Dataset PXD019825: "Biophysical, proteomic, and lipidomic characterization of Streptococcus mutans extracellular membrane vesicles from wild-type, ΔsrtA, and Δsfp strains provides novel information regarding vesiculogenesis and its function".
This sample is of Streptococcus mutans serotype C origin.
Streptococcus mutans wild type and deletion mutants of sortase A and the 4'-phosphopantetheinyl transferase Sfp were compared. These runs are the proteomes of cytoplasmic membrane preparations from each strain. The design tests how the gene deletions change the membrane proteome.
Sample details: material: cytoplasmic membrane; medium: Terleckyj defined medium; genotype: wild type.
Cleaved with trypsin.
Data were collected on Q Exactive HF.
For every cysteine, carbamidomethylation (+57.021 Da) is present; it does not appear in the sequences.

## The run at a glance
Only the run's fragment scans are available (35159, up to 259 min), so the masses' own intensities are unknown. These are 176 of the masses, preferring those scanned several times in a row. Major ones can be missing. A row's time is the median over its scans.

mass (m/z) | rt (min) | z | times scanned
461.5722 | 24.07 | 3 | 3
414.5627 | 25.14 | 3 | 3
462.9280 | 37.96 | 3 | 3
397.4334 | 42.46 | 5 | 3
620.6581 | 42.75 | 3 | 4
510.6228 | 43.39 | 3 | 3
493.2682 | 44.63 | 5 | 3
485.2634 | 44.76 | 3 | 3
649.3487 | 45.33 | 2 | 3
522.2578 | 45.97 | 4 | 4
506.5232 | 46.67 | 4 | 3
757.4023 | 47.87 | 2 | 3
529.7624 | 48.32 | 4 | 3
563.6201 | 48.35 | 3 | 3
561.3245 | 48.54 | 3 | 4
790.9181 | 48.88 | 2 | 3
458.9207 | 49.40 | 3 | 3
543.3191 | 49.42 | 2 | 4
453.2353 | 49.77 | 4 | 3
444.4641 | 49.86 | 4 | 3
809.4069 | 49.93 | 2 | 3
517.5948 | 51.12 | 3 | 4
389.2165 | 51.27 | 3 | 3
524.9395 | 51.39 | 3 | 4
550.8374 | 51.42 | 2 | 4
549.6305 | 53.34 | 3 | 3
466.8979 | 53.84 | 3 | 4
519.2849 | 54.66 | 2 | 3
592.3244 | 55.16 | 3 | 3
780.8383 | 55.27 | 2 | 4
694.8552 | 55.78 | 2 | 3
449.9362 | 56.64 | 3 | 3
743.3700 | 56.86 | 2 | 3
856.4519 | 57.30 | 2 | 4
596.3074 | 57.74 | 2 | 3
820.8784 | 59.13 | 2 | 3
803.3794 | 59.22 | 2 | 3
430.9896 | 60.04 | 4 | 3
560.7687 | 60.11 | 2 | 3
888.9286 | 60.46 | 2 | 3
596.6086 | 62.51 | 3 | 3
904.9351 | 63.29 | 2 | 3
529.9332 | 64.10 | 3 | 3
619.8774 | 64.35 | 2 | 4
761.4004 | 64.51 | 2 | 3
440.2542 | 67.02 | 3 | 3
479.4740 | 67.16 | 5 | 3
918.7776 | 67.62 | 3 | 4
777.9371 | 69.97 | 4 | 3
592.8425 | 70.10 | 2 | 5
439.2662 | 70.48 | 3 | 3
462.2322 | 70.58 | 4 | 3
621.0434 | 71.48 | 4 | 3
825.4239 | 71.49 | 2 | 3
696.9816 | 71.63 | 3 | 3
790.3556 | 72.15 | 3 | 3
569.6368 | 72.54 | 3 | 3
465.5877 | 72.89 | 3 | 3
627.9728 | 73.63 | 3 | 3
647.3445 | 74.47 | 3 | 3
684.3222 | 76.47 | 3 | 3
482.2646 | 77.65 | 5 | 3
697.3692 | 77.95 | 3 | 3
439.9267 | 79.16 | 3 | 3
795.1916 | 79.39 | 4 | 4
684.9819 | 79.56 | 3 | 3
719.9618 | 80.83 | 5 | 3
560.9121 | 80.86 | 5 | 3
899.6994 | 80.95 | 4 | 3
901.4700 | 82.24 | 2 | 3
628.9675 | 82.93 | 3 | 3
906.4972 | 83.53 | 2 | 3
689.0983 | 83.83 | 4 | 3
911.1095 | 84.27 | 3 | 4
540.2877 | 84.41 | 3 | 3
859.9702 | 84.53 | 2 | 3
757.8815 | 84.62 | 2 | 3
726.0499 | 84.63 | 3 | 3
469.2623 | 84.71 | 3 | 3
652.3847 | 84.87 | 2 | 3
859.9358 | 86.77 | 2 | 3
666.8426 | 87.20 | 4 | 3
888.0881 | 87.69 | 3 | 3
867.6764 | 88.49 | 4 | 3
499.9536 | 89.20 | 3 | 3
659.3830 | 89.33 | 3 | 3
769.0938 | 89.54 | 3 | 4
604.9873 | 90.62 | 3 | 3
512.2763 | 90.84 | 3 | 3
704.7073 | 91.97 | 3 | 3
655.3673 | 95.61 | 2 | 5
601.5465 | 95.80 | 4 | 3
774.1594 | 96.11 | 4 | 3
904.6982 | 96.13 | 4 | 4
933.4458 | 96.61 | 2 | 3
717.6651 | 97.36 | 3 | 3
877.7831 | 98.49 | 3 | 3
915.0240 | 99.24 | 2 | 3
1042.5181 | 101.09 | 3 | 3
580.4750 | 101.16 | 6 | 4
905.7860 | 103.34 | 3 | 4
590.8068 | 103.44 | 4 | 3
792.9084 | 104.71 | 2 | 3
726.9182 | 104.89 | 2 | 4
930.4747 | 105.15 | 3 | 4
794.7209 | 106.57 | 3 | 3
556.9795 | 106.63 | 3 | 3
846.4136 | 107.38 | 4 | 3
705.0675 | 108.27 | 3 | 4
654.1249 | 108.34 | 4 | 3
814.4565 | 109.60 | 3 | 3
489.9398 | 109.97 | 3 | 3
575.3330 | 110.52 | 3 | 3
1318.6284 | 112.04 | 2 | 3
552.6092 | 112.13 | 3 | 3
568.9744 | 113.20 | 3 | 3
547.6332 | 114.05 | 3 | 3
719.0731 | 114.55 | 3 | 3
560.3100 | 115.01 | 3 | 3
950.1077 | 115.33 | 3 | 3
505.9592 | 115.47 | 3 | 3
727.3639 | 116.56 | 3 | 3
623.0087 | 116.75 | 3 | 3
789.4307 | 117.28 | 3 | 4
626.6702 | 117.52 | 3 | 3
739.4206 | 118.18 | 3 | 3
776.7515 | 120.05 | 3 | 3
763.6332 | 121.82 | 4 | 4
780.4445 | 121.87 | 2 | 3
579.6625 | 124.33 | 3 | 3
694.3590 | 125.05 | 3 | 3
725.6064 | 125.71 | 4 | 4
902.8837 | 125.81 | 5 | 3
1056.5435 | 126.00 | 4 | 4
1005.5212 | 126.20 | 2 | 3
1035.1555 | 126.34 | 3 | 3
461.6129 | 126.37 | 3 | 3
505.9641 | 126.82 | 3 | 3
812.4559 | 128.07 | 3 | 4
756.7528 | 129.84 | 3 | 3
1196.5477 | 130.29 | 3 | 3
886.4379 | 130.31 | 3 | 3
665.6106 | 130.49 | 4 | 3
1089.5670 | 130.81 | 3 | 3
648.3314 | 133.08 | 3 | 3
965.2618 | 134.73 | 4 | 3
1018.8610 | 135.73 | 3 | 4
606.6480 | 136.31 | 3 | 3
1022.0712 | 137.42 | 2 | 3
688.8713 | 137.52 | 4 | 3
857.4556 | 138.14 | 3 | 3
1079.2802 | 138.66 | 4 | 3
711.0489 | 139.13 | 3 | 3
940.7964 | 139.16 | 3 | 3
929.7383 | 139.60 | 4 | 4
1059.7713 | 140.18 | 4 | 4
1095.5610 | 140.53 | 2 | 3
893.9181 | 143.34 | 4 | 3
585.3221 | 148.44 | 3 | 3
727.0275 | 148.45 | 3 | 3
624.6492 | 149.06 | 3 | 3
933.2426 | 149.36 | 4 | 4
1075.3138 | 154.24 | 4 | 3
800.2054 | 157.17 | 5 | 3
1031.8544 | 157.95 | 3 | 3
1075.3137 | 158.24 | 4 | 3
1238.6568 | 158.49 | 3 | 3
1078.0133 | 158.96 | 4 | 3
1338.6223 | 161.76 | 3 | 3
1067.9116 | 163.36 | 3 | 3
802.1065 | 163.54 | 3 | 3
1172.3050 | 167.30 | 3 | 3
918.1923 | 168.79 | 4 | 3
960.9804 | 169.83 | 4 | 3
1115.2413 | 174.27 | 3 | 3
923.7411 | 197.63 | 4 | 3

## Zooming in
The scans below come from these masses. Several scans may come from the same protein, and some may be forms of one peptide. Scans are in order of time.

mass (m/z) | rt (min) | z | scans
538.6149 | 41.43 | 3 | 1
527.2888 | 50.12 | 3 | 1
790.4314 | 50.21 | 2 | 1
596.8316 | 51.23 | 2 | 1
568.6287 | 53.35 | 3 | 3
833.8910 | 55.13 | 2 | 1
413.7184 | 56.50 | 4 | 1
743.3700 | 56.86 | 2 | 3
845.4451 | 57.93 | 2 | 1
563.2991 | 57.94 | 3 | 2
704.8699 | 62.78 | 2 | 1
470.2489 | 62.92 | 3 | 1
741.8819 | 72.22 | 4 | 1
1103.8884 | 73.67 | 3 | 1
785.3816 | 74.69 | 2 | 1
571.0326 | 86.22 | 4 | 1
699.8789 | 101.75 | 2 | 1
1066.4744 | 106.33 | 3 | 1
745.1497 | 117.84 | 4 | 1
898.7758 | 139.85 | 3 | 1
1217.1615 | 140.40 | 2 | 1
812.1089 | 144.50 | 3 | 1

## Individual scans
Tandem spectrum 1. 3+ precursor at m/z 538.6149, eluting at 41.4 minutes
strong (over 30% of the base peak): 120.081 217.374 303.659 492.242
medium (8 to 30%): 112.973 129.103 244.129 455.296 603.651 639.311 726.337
Explained peaks: 492.242 = y5, 639.311 = y6, 726.337 = y7, 455.296 = b4, 129.103 = y1-H2O, 244.129 = y2-NH3, 120.081 = imm F
Possible sequences:
  KLNVFTGQSFSSGNK	90%
From: ATP-binding cassette domain-containing protein (IGS65_001580, A0AAX1K491)

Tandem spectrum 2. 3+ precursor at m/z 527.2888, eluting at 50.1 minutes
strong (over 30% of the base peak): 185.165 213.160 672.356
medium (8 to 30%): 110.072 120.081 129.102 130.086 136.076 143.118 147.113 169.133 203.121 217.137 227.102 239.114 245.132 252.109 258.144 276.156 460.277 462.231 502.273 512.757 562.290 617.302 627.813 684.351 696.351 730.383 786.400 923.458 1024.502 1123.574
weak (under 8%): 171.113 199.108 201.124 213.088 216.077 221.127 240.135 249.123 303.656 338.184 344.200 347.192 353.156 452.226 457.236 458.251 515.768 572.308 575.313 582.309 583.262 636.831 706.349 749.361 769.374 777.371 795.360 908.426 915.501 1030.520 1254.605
Explained peaks: 147.113 = y1, 276.156 = y2, 347.192 = y3, 460.277 = y4, 672.356 = y6, 786.400 = y7, 923.458 = y8, 462.231 = y8^2+, 1024.502 = y9, 512.757 = y9^2+, 1123.574 = y10, 562.290 = y10^2+, 1254.605 = y11, 627.813 = y11^2+, 684.351 = y12^2+, 213.160 = b2, 129.102 = y1-H2O, 130.086 = y1-NH3, 258.144 = y2-H2O, 769.374 = y7-NH3, 185.165 = a2, 201.124 = int VT, 213.088 = int PD, 217.137 = int IM-CO, 239.114 = int TH, 245.132 = int IM, 252.109 = int HN, 338.184 = int VTH, 344.200 = int VIM, 353.156 = int THN, 452.226 = int VTHN, 110.072 = imm H
Possible sequences:
  LVIMVTHNPDLAEK	99%
From: ATP-binding cassette domain-containing protein (IGS65_001580, A0AAX1K491)

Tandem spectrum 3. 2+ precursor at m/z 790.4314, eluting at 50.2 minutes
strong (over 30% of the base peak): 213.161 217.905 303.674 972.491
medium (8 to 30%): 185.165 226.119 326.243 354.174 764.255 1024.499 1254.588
Explained peaks: 1024.499 = y9, 213.161 = b2, 326.243 = b3, 185.165 = a2
Possible sequences:
  LVIMVTHNPDLAEK	60%
  other	40%
From: ATP-binding cassette domain-containing protein (IGS65_001580, A0AAX1K491), if the peptide is right

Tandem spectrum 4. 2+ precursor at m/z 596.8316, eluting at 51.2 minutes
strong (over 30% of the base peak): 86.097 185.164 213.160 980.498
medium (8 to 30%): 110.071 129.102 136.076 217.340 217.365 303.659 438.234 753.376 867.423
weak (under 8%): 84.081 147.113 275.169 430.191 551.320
Explained peaks: 147.113 = y1, 275.169 = y2, 438.234 = y3, 551.320 = y4, 753.376 = y6, 867.423 = y7, 980.498 = y8, 213.160 = b2, 129.102 = y1-H2O, 185.164 = a2, 430.191 = int INSD, 84.081 = imm K-NH3, 86.097 = imm L/I, 136.076 = imm Y
Possible sequences:
  LVINSDLYQK	99%
From: ATP-binding cassette domain-containing protein (IGS65_001580, A0AAX1K491)

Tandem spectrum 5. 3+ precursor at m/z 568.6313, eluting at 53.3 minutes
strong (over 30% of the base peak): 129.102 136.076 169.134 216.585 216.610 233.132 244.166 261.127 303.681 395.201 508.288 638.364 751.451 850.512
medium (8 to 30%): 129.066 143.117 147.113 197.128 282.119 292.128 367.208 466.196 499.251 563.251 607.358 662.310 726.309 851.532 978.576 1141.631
Explained peaks: 147.113 = y1, 244.166 = y2, 638.364 = y6, 751.451 = y7, 850.512 = y8, 978.576 = y9, 1141.631 = y10, 261.127 = b2, 563.251 = b5, 726.309 = b6, 129.102 = y1-H2O, 197.128 = b2-CH4SO, 499.251 = b5-CH4SO, 662.310 = b6-CH4SO, 233.132 = a2, 282.119 = int SGH, 292.128 = int QY, 395.201 = int ISGH, 466.196 = int SSQY, 136.076 = imm Y
Possible sequences:
  M[Oxidation]LSSQYQVISGHLPK	99%
From: ATP-binding cassette domain-containing protein (IGS65_001580, A0AAX1K491)

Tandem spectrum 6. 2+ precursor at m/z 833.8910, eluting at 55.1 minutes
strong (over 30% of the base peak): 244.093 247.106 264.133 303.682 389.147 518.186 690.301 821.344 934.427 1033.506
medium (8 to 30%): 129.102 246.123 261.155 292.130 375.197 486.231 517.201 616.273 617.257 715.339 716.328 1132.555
Explained peaks: 261.155 = y2, 375.197 = y3, 690.301 = y6, 821.344 = y7, 934.427 = y8, 1033.506 = y9, 1132.555 = y10, 292.130 = b2, 129.102 = y1-H2O, 486.231 = y4-H2O, 389.147 = b3-NH3, 517.201 = b4-H2O, 518.186 = b4-NH3, 616.273 = b5-H2O, 617.257 = b5-NH3, 715.339 = b6-H2O, 716.328 = b6-NH3, 264.133 = a2, 244.093 = int NE
Possible sequences:
  QYNEVVLMADENNK	99%
From: ATP-binding cassette domain-containing protein (IGS65_001580, A0AAX1K491)

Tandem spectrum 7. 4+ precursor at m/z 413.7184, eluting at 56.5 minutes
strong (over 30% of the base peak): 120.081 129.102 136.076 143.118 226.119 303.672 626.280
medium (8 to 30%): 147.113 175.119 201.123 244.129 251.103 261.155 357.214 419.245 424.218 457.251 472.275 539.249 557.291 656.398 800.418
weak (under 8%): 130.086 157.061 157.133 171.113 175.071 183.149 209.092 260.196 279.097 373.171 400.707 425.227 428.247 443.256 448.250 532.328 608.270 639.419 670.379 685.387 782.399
Explained peaks: 147.113 = y1, 261.155 = y2, 424.218 = y3, 539.249 = y4, 626.280 = y5, 244.129 = b2, 373.171 = b3, 557.291 = b5, 685.387 = b6, 800.418 = b7, 400.707 = b7^2+, 457.251 = b8^2+, 129.102 = y1-H2O, 130.086 = y1-NH3, 608.270 = y5-H2O, 226.119 = b2-H2O, 782.399 = b7-H2O, 448.250 = b8-H2O^2+, 201.123 = int IS, 251.103 = int DY-CO, 279.097 = int DY, 357.214 = int LKD, 428.247 = int ALKD, 136.076 = imm Y
Possible sequences:
  DKEALKDLISDYNK	99%
From: ATP-binding cassette domain-containing protein (IGS65_001580, A0AAX1K491)

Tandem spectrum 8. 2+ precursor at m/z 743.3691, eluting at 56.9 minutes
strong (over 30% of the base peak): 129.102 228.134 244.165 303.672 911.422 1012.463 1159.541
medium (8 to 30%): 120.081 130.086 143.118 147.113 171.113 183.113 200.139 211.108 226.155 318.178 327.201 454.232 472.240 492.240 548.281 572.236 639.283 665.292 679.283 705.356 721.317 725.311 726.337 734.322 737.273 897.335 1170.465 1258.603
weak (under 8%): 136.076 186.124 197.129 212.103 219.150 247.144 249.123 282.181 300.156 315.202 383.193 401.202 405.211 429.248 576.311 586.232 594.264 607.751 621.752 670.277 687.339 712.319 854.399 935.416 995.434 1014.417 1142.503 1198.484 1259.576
Relative to scan 1, this peptide measures about 128.10 Da lighter. The peaks in common include scan 1's y5 and y7. Shifted by that mass: scan 1's b4 to 327.201 (b3 here).
Explained peaks: 147.113 = y1, 318.178 = y3, 405.211 = y4, 492.240 = y5, 726.337 = y7, 854.399 = y8, 911.422 = y9, 1012.463 = y10, 1159.541 = y11, 1258.603 = y12, 228.134 = b2, 327.201 = b3, 129.102 = y1-H2O, 130.086 = y1-NH3, 995.434 = y10-NH3, 1142.503 = y11-NH3, 211.108 = b2-NH3, 200.139 = a2, 219.150 = int VF-CO, 247.144 = int VF, 249.123 = int FT, 120.081 = imm F
Possible sequences:
  LNVFTGQSFSSGNK	99%
From: ATP-binding cassette domain-containing protein (IGS65_001580, A0AAX1K491)

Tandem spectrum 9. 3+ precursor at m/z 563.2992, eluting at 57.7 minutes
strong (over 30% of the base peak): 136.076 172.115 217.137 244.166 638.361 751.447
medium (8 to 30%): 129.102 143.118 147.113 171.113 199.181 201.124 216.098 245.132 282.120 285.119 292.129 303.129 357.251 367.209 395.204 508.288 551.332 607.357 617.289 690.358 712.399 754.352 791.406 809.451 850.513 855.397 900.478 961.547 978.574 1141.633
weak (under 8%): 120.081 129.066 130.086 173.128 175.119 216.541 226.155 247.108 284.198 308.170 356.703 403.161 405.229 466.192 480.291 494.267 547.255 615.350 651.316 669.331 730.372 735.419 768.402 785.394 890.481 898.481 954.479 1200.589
Against scan 5, the neutral mass is about 16.00 Da lighter. Shared peaks include scan 5's y1, y2, y6, y7, y8, y9 and y10. Shifted by that mass: that scan's b2 to 245.132, b5 to 547.255.
Explained peaks: 147.113 = y1, 244.166 = y2, 357.251 = y3, 551.332 = y5, 638.361 = y6, 751.447 = y7, 850.513 = y8, 978.574 = y9, 1141.633 = y10, 245.132 = b2, 547.255 = b5, 129.102 = y1-H2O, 130.086 = y1-NH3, 226.155 = y2-H2O, 961.547 = y9-NH3, 217.137 = a2, 173.128 = int LS-CO, 201.124 = int LS, 216.098 = int SQ, 282.120 = int SGH, 285.119 = int SSQ-H2O, 292.129 = int QY, 303.129 = int SSQ, 308.170 = int GHL, 395.204 = int ISGH, 466.192 = int SSQY, 136.076 = imm Y
Possible sequences:
  MLSSQYQVISGHLPK	99%
From: ATP-binding cassette domain-containing protein (IGS65_001580, A0AAX1K491)

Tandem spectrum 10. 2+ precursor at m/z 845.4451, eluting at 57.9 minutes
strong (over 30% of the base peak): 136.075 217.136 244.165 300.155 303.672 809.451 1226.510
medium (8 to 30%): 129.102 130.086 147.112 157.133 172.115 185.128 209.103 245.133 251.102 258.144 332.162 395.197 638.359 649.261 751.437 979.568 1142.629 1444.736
Explained peaks: 147.112 = y1, 244.165 = y2, 638.359 = y6, 751.437 = y7, 979.568 = y9, 1142.629 = y10, 1444.736 = y13, 245.133 = b2, 332.162 = b3, 129.102 = y1-H2O, 130.086 = y1-NH3, 217.136 = a2, 258.144 = int ISG, 136.075 = imm Y
Possible sequences:
  MLSSQYQ[Deamidated]VISGHLPK selected as M+1	85%
  other	15%
From: ATP-binding cassette domain-containing protein (IGS65_001580, A0AAX1K491)

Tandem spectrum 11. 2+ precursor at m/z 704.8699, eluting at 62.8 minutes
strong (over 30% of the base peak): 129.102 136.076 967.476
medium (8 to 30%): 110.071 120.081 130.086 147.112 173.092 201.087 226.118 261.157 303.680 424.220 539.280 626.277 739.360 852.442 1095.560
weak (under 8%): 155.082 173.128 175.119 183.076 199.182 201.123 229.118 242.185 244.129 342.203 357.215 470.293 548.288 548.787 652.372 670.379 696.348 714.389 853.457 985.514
Compared with scan 7, this peptide measures about 243.12 Da lighter. Shared peaks include scan 7's y1, y2, y3 and y5.
Explained peaks: 147.112 = y1, 261.157 = y2, 424.220 = y3, 626.277 = y5, 739.360 = y6, 852.442 = y7, 967.476 = y8, 1095.560 = y9, 548.288 = y9^2+, 201.087 = b2, 670.379 = b6, 985.514 = b9, 129.102 = y1-H2O, 130.086 = y1-NH3, 244.129 = y2-NH3, 183.076 = b2-H2O, 539.280 = b5-H2O, 652.372 = b6-H2O, 853.457 = b8-NH3, 173.092 = a2, 696.348 = precursor-NH3^2+, 173.128 = int IS-CO, 201.123 = int IS, 229.118 = int DL, 242.185 = int LK, 342.203 = int DLI, 357.215 = int LKD, 136.076 = imm Y
Possible sequences:
  EALKDLISDYNK	99%
From: ATP-binding cassette domain-containing protein (IGS65_001580, A0AAX1K491)

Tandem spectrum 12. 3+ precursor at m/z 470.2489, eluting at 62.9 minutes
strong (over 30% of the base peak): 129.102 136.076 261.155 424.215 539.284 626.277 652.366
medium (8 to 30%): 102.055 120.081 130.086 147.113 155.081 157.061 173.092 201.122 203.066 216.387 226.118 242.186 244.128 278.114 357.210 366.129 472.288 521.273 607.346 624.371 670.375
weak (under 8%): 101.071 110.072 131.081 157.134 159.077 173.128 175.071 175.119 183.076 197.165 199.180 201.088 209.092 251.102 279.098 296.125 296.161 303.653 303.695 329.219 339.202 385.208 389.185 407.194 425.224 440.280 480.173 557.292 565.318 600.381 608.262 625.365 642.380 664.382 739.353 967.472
Same neutral mass as scan 11, at another charge and at about the same time. Shared peaks include scan 11's b2, b6, y1, y2, y3, y5 and y8.
Explained peaks: 147.113 = y1, 261.155 = y2, 131.081 = y2^2+, 424.215 = y3, 626.277 = y5, 967.472 = y8, 201.088 = b2, 557.292 = b5, 670.375 = b6, 129.102 = y1-H2O, 130.086 = y1-NH3, 244.128 = y2-NH3, 407.194 = y3-NH3, 608.262 = y5-H2O, 183.076 = b2-H2O, 296.161 = b3-H2O, 539.284 = b5-H2O, 652.366 = b6-H2O, 102.055 = a1, 173.092 = a2, 642.380 = a6, 173.128 = int IS-CO, 175.071 = int SD-CO, 201.122 = int IS, 203.066 = int SD, 242.186 = int LK, 251.102 = int DY-CO, 278.114 = int YN, 279.098 = int DY, 357.210 = int LKD, 366.129 = int SDY, 480.173 = int SDYN, 136.076 = imm Y
Possible sequences:
  EALKDLISDYNK	99%
From: ATP-binding cassette domain-containing protein (IGS65_001580, A0AAX1K491)

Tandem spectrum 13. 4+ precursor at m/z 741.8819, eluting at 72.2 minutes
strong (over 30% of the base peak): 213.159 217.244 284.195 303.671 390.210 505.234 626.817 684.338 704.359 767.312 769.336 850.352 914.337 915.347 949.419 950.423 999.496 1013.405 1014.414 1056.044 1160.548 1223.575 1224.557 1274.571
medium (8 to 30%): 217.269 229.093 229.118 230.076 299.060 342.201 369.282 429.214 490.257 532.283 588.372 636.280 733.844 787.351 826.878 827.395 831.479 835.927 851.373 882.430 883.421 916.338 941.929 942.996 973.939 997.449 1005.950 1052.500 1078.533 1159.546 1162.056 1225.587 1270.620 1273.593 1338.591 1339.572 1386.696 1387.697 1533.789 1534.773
Explained peaks: 588.372 = y5, 831.479 = y7, 1533.789 = y13, 835.927 = y14^2+, 942.996 = y16^2+, 1056.044 = y18^2+, 704.359 = y18^3+, 284.195 = b3
Possible sequences:
  IGIIDNNNPETIHFYASSFKDKEALK	90%
From: ATP-binding cassette domain-containing protein (IGS65_001580, A0AAX1K491)
Probably co-isolated: LVETQDAKNPIVM[Oxidation]MMDSGAR/3 at m/z 741.36, with 213.159 = b2, 342.201 = b3, 390.210 = y4, 505.234 = y5, 767.312 = y7

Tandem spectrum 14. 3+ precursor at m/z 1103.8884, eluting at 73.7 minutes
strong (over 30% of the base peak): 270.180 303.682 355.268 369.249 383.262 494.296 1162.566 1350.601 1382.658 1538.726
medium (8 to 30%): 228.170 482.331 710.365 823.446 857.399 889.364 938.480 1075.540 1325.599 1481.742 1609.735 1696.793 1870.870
Explained peaks: 494.296 = y4, 710.365 = y6, 823.446 = y7, 938.480 = y8, 1075.540 = y9, 1162.566 = y10, 1382.658 = y12, 1481.742 = y13, 1538.726 = y14, 1696.793 = y16, 1870.870 = y18, 1350.601 = y26^2+, 270.180 = b3, 383.262 = b4, 482.331 = b5, 355.268 = a4, 228.170 = int VK, 369.249 = int VGIV
Possible sequences:
  IVGIVKPQEGTTSESSSAGVGYSHDLTDYLAK	90%
From: ATP-binding cassette domain-containing protein (IGS65_001580, A0AAX1K491)

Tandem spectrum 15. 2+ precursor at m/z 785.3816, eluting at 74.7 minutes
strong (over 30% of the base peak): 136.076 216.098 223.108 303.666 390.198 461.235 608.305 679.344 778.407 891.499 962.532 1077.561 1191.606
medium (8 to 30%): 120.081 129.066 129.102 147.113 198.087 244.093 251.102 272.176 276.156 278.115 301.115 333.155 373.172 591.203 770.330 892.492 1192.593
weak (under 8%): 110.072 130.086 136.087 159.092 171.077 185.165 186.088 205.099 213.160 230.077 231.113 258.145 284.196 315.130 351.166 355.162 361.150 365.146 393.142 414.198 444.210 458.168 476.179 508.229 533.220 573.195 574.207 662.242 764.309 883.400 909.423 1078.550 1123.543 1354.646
Explained peaks: 147.113 = y1, 276.156 = y2, 390.198 = y3, 461.235 = y4, 608.305 = y5, 679.344 = y6, 778.407 = y7, 891.499 = y8, 962.532 = y9, 1077.561 = y10, 1191.606 = y11, 129.066 = b2, 216.098 = b3, 129.102 = y1-H2O, 130.086 = y1-NH3, 258.145 = y2-H2O, 373.172 = y3-NH3, 444.210 = y4-NH3, 198.087 = b3-H2O, 361.150 = b4-H2O, 476.179 = b5-NH3, 591.203 = b6-NH3, 662.242 = b7-NH3, 185.165 = int LV-CO, 186.088 = int AN, 213.160 = int LV, 223.108 = int SY-CO, 230.077 = int ND, 244.093 = int NE, 251.102 = int SY, 278.115 = int YN, 284.196 = int ALV, 301.115 = int NDA, 315.130 = int ANE, 333.155 = int FAN, 365.146 = int SYN, 393.142 = int YND, 414.198 = int NDAL, 120.081 = imm F, 136.076 = imm Y
Possible sequences:
  GASYNDALVAFANEK	99%
From: Multiple sugar-binding protein (msmE, Q00749)

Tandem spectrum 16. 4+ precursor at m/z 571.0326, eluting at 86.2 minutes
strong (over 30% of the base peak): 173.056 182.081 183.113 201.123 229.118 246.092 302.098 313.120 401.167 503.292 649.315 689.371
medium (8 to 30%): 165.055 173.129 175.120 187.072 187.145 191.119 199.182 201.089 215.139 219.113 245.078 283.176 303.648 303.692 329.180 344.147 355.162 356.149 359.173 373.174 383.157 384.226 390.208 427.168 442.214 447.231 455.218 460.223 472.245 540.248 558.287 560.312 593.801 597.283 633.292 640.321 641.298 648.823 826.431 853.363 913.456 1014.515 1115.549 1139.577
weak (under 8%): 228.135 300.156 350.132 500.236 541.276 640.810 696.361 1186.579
Explained peaks: 175.120 = y1, 390.208 = y4, 447.231 = y5, 460.223 = y9^2+, 913.456 = b11-H2O
Possible sequences:
  TGSGRLSGGGTGFVAGNVCVGSGAR	60%
  other	40%

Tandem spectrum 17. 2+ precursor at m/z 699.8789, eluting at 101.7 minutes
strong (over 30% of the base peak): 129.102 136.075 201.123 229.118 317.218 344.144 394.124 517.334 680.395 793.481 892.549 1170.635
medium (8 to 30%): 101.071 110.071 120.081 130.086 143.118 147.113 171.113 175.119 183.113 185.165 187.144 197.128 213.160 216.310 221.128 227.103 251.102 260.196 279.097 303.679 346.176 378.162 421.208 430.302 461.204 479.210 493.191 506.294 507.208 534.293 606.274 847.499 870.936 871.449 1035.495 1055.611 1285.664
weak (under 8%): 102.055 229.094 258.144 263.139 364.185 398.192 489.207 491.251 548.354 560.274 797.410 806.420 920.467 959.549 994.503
Explained peaks: 147.113 = y1, 260.196 = y2, 317.218 = y3, 430.302 = y4, 517.334 = y5, 680.395 = y6, 793.481 = y7, 892.549 = y8, 1055.611 = y9, 1170.635 = y10, 1285.664 = y11, 229.118 = b2, 344.144 = b3, 507.208 = b4, 606.274 = b5, 129.102 = y1-H2O, 130.086 = y1-NH3, 201.123 = a2, 479.210 = a4, 143.118 = int LG-CO, 171.113 = int LG, 185.165 = int VL-CO, 213.160 = int VL, 251.102 = int YS, 258.144 = int SLG, 263.139 = int YV, 279.097 = int DY, 346.176 = int LYS-H2O, 364.185 = int LYS, 394.124 = int DDY, 421.208 = int YSLG, 491.251 = int DYVL, 493.191 = int DDYV, 136.075 = imm Y
Possible sequences:
  IDDYVLYSLGIK	99%
From: ATP-binding cassette domain-containing protein (IGS65_001580, A0AAX1K491)

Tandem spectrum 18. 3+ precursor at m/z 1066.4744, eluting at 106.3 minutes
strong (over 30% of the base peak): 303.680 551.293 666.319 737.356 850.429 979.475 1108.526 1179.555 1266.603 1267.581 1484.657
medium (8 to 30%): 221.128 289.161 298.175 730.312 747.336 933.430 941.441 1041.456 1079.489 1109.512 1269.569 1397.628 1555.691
Explained peaks: 289.161 = y2, 551.293 = y4, 666.319 = y5, 737.356 = y6, 850.429 = y7, 979.475 = y8, 1108.526 = y9, 1179.555 = y10, 1266.603 = y11, 1397.628 = y12, 1484.657 = y13, 1555.691 = y14, 1079.489 = b10, 747.336 = b7-H2O, 933.430 = b9-H2O, 221.128 = a2
Possible sequences:
  TFSSDNLSVQQQASM[Oxidation]ASMSAEELADYVNR selected as M+2	45%
  TFSSDNLSVQQQ[Deamidated]ASM[Oxidation]ASMSAEELADYVNR selected as M+1	20%
  TFSSDNLSVQQ[Deamidated]QASM[Oxidation]ASMSAEELADYVNR selected as M+1	20%
  other	15%
The extra dalton could be deamidation or an isotope peak.
From: ATP-binding cassette domain-containing protein (IGS65_001580, A0AAX1K491)

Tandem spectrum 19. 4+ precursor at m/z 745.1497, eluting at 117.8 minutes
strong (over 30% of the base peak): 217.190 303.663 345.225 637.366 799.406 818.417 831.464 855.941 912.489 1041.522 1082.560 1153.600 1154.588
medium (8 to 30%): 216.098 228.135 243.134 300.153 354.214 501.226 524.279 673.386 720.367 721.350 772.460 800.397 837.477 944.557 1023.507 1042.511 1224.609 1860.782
Explained peaks: 637.366 = y5, 837.477 = y7, 1082.560 = y9, 1153.600 = y10, 720.367 = y13^2+, 799.406 = y15^2+, 855.941 = y16^2+, 912.489 = y17^2+, 1041.522 = b10, 1154.588 = b11, 524.279 = b5-NH3, 1023.507 = b10-H2O, 216.098 = int TN, 243.134 = int LE, 300.153 = int GLE
Possible sequences:
  QGLEILSENGLIIASTNAANMTVSQFKK	90%
From: Class I SAM-dependent rRNA methyltransferase (IGS65_004210, A0AAX1K4S4)

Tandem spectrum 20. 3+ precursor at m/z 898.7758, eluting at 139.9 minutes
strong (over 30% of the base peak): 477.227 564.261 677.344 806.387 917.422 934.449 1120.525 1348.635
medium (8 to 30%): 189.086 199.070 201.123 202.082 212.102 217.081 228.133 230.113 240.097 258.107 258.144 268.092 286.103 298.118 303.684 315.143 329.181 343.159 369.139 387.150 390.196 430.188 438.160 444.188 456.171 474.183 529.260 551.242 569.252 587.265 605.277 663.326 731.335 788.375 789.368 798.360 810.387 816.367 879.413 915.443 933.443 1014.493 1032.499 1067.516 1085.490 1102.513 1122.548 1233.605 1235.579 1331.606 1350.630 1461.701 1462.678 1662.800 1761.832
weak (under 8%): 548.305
Explained peaks: 390.196 = y3, 477.227 = y4, 564.261 = y5, 677.344 = y6, 806.387 = y7, 934.449 = y8, 1120.525 = y9, 1348.635 = y11, 788.375 = y13^2+, 1662.800 = y14, 217.081 = b2, 605.277 = b6, 933.443 = b9, 1233.605 = b12, 1461.701 = b14, 258.144 = y2-H2O, 230.113 = y4-H2O^2+, 789.368 = y7-NH3, 917.422 = y8-NH3, 1331.606 = y11-NH3, 199.070 = b2-H2O, 286.103 = b3-H2O, 387.150 = b4-H2O, 474.183 = b5-H2O, 587.265 = b6-H2O, 816.367 = b8-H2O, 915.443 = b9-H2O, 1014.493 = b10-H2O, 1102.513 = b11-NH3, 189.086 = a2, 201.123 = int SI, 202.082 = int SN, 228.133 = int NL, 240.097 = int QE-H2O, 258.107 = int QE, 315.143 = int WQ, 329.181 = int SIQ, 343.159 = int NLD, 444.188 = int WQE
Possible sequences:
  DTSTSIQTVVSNLDIWQELSSNEK	99%
From: ATP-binding cassette domain-containing protein (IGS65_001580, A0AAX1K491)

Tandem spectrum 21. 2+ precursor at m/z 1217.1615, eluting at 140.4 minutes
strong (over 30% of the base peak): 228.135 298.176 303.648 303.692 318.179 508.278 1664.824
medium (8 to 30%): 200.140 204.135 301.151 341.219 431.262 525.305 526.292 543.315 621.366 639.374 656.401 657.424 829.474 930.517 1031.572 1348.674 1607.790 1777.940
Explained peaks: 204.135 = y2, 318.179 = y3, 431.262 = y4, 657.424 = y6, 829.474 = y8, 930.517 = y9, 1031.572 = y10, 1777.940 = y17, 543.315 = b5, 656.401 = b6, 301.151 = y3-NH3, 298.176 = b3-H2O, 525.305 = b5-H2O, 526.292 = b5-NH3, 639.374 = b6-NH3, 200.140 = int LN-CO, 228.135 = int LN, 341.219 = int LLN
Possible sequences:
  TTLLNIIGGLDQYTTGDLLINGK	90%
From: ATP-binding cassette domain-containing protein (IGS65_001580, A0AAX1K491)

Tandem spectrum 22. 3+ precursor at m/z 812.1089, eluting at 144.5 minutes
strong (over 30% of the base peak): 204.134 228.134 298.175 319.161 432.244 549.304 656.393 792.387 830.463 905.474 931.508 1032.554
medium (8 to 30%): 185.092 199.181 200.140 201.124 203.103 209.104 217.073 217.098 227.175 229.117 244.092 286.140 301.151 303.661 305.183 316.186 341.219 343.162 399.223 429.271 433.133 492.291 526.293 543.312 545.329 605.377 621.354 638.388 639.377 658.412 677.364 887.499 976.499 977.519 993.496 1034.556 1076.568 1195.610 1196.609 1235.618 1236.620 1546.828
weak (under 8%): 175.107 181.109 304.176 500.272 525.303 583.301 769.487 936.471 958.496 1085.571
Compared with scan 21, this peptide measures about 1.00 Da heavier. Recurring here: scan 21's b5, b6 and y2. Moved by the same mass: scan 21's y6 to 658.412, y8 to 830.463, y9 to 931.508, y10 to 1032.554.
Explained peaks: 204.134 = y2, 319.161 = y3, 432.244 = y4, 545.329 = y5, 658.412 = y6, 830.463 = y8, 931.508 = y9, 1032.554 = y10, 1195.610 = y11, 203.103 = b2, 316.186 = b3, 429.271 = b4, 543.312 = b5, 656.393 = b6, 769.487 = b7, 301.151 = y3-H2O, 185.092 = b2-H2O, 298.175 = b3-H2O, 525.303 = b5-H2O, 638.388 = b6-H2O, 639.377 = b6-NH3, 175.107 = a2, 199.181 = int LL-CO, 200.140 = int LN-CO, 201.124 = int LD-CO, 227.175 = int LL, 228.134 = int LN, 229.117 = int LD, 244.092 = int DQ, 286.140 = int GLD, 341.219 = int LLN, 343.162 = int GGLD, 399.223 = int GDLL, 1196.609 = y11 M+1
Possible sequences:
  TTLLNIIGGLDQYTTGDLLIN[Deamidated]GK	99%
From: ATP-binding cassette domain-containing protein (IGS65_001580, A0AAX1K491)

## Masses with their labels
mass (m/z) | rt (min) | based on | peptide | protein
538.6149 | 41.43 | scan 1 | KLNVFTGQSFSSGNK | ATP-binding cassette domain-containing protein (A0AAX1K491)
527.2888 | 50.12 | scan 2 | LVIMVTHNPDLAEK | ATP-binding cassette domain-containing protein (A0AAX1K491)
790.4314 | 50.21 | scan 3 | LVIMVTHNPDLAEK (uncertain) | ATP-binding cassette domain-containing protein (A0AAX1K491), if the peptide is right
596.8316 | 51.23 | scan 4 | LVINSDLYQK | ATP-binding cassette domain-containing protein (A0AAX1K491)
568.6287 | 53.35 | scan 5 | M[Oxidation]LSSQYQVISGHLPK | ATP-binding cassette domain-containing protein (A0AAX1K491)
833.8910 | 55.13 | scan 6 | QYNEVVLMADENNK | ATP-binding cassette domain-containing protein (A0AAX1K491)
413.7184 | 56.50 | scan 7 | DKEALKDLISDYNK | ATP-binding cassette domain-containing protein (A0AAX1K491)
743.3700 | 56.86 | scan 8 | LNVFTGQSFSSGNK | ATP-binding cassette domain-containing protein (A0AAX1K491)
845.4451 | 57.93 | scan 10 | MLSSQYQ[Deamidated]VISGHLPK selected as M+1 | ATP-binding cassette domain-containing protein (A0AAX1K491)
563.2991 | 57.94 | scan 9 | MLSSQYQVISGHLPK | ATP-binding cassette domain-containing protein (A0AAX1K491)
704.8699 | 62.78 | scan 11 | EALKDLISDYNK | ATP-binding cassette domain-containing protein (A0AAX1K491)
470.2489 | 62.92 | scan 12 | EALKDLISDYNK | ATP-binding cassette domain-containing protein (A0AAX1K491)
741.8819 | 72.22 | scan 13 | IGIIDNNNPETIHFYASSFKDKEALK | ATP-binding cassette domain-containing protein (A0AAX1K491)
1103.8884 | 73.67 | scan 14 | IVGIVKPQEGTTSESSSAGVGYSHDLTDYLAK | ATP-binding cassette domain-containing protein (A0AAX1K491)
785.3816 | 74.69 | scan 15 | GASYNDALVAFANEK | msmE
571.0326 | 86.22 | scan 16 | TGSGRLSGGGTGFVAGNVCVGSGAR (uncertain) | -
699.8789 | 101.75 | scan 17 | IDDYVLYSLGIK | ATP-binding cassette domain-containing protein (A0AAX1K491)
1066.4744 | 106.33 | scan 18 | TFSSDNLSVQQQASM[Oxidation]ASMSAEELADYVNR selected as M+2 (uncertain) | ATP-binding cassette domain-containing protein (A0AAX1K491)
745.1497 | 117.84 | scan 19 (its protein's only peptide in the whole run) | QGLEILSENGLIIASTNAANMTVSQFKK | Class I SAM-dependent rRNA methyltransferase (A0AAX1K4S4) (rests on one peptide)
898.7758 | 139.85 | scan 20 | DTSTSIQTVVSNLDIWQELSSNEK | ATP-binding cassette domain-containing protein (A0AAX1K491)
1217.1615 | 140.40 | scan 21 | TTLLNIIGGLDQYTTGDLLINGK | ATP-binding cassette domain-containing protein (A0AAX1K491)
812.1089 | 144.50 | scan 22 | TTLLNIIGGLDQYTTGDLLIN[Deamidated]GK | ATP-binding cassette domain-containing protein (A0AAX1K491)

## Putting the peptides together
- Scans 1, 2, 4, 5, 6, 7, 8, 9, 10, 11, 12, 13, 14, 17, 18, 20, 21 and 22: 14 peptides of ATP-binding cassette domain-containing protein (IGS65_001580, A0AAX1K491). These scans cover residues 45-67, 192-205, 409-473, 503-512, 539-570, 586-629 and 645-678 of its 842 residues. Scan 3 may belong here too.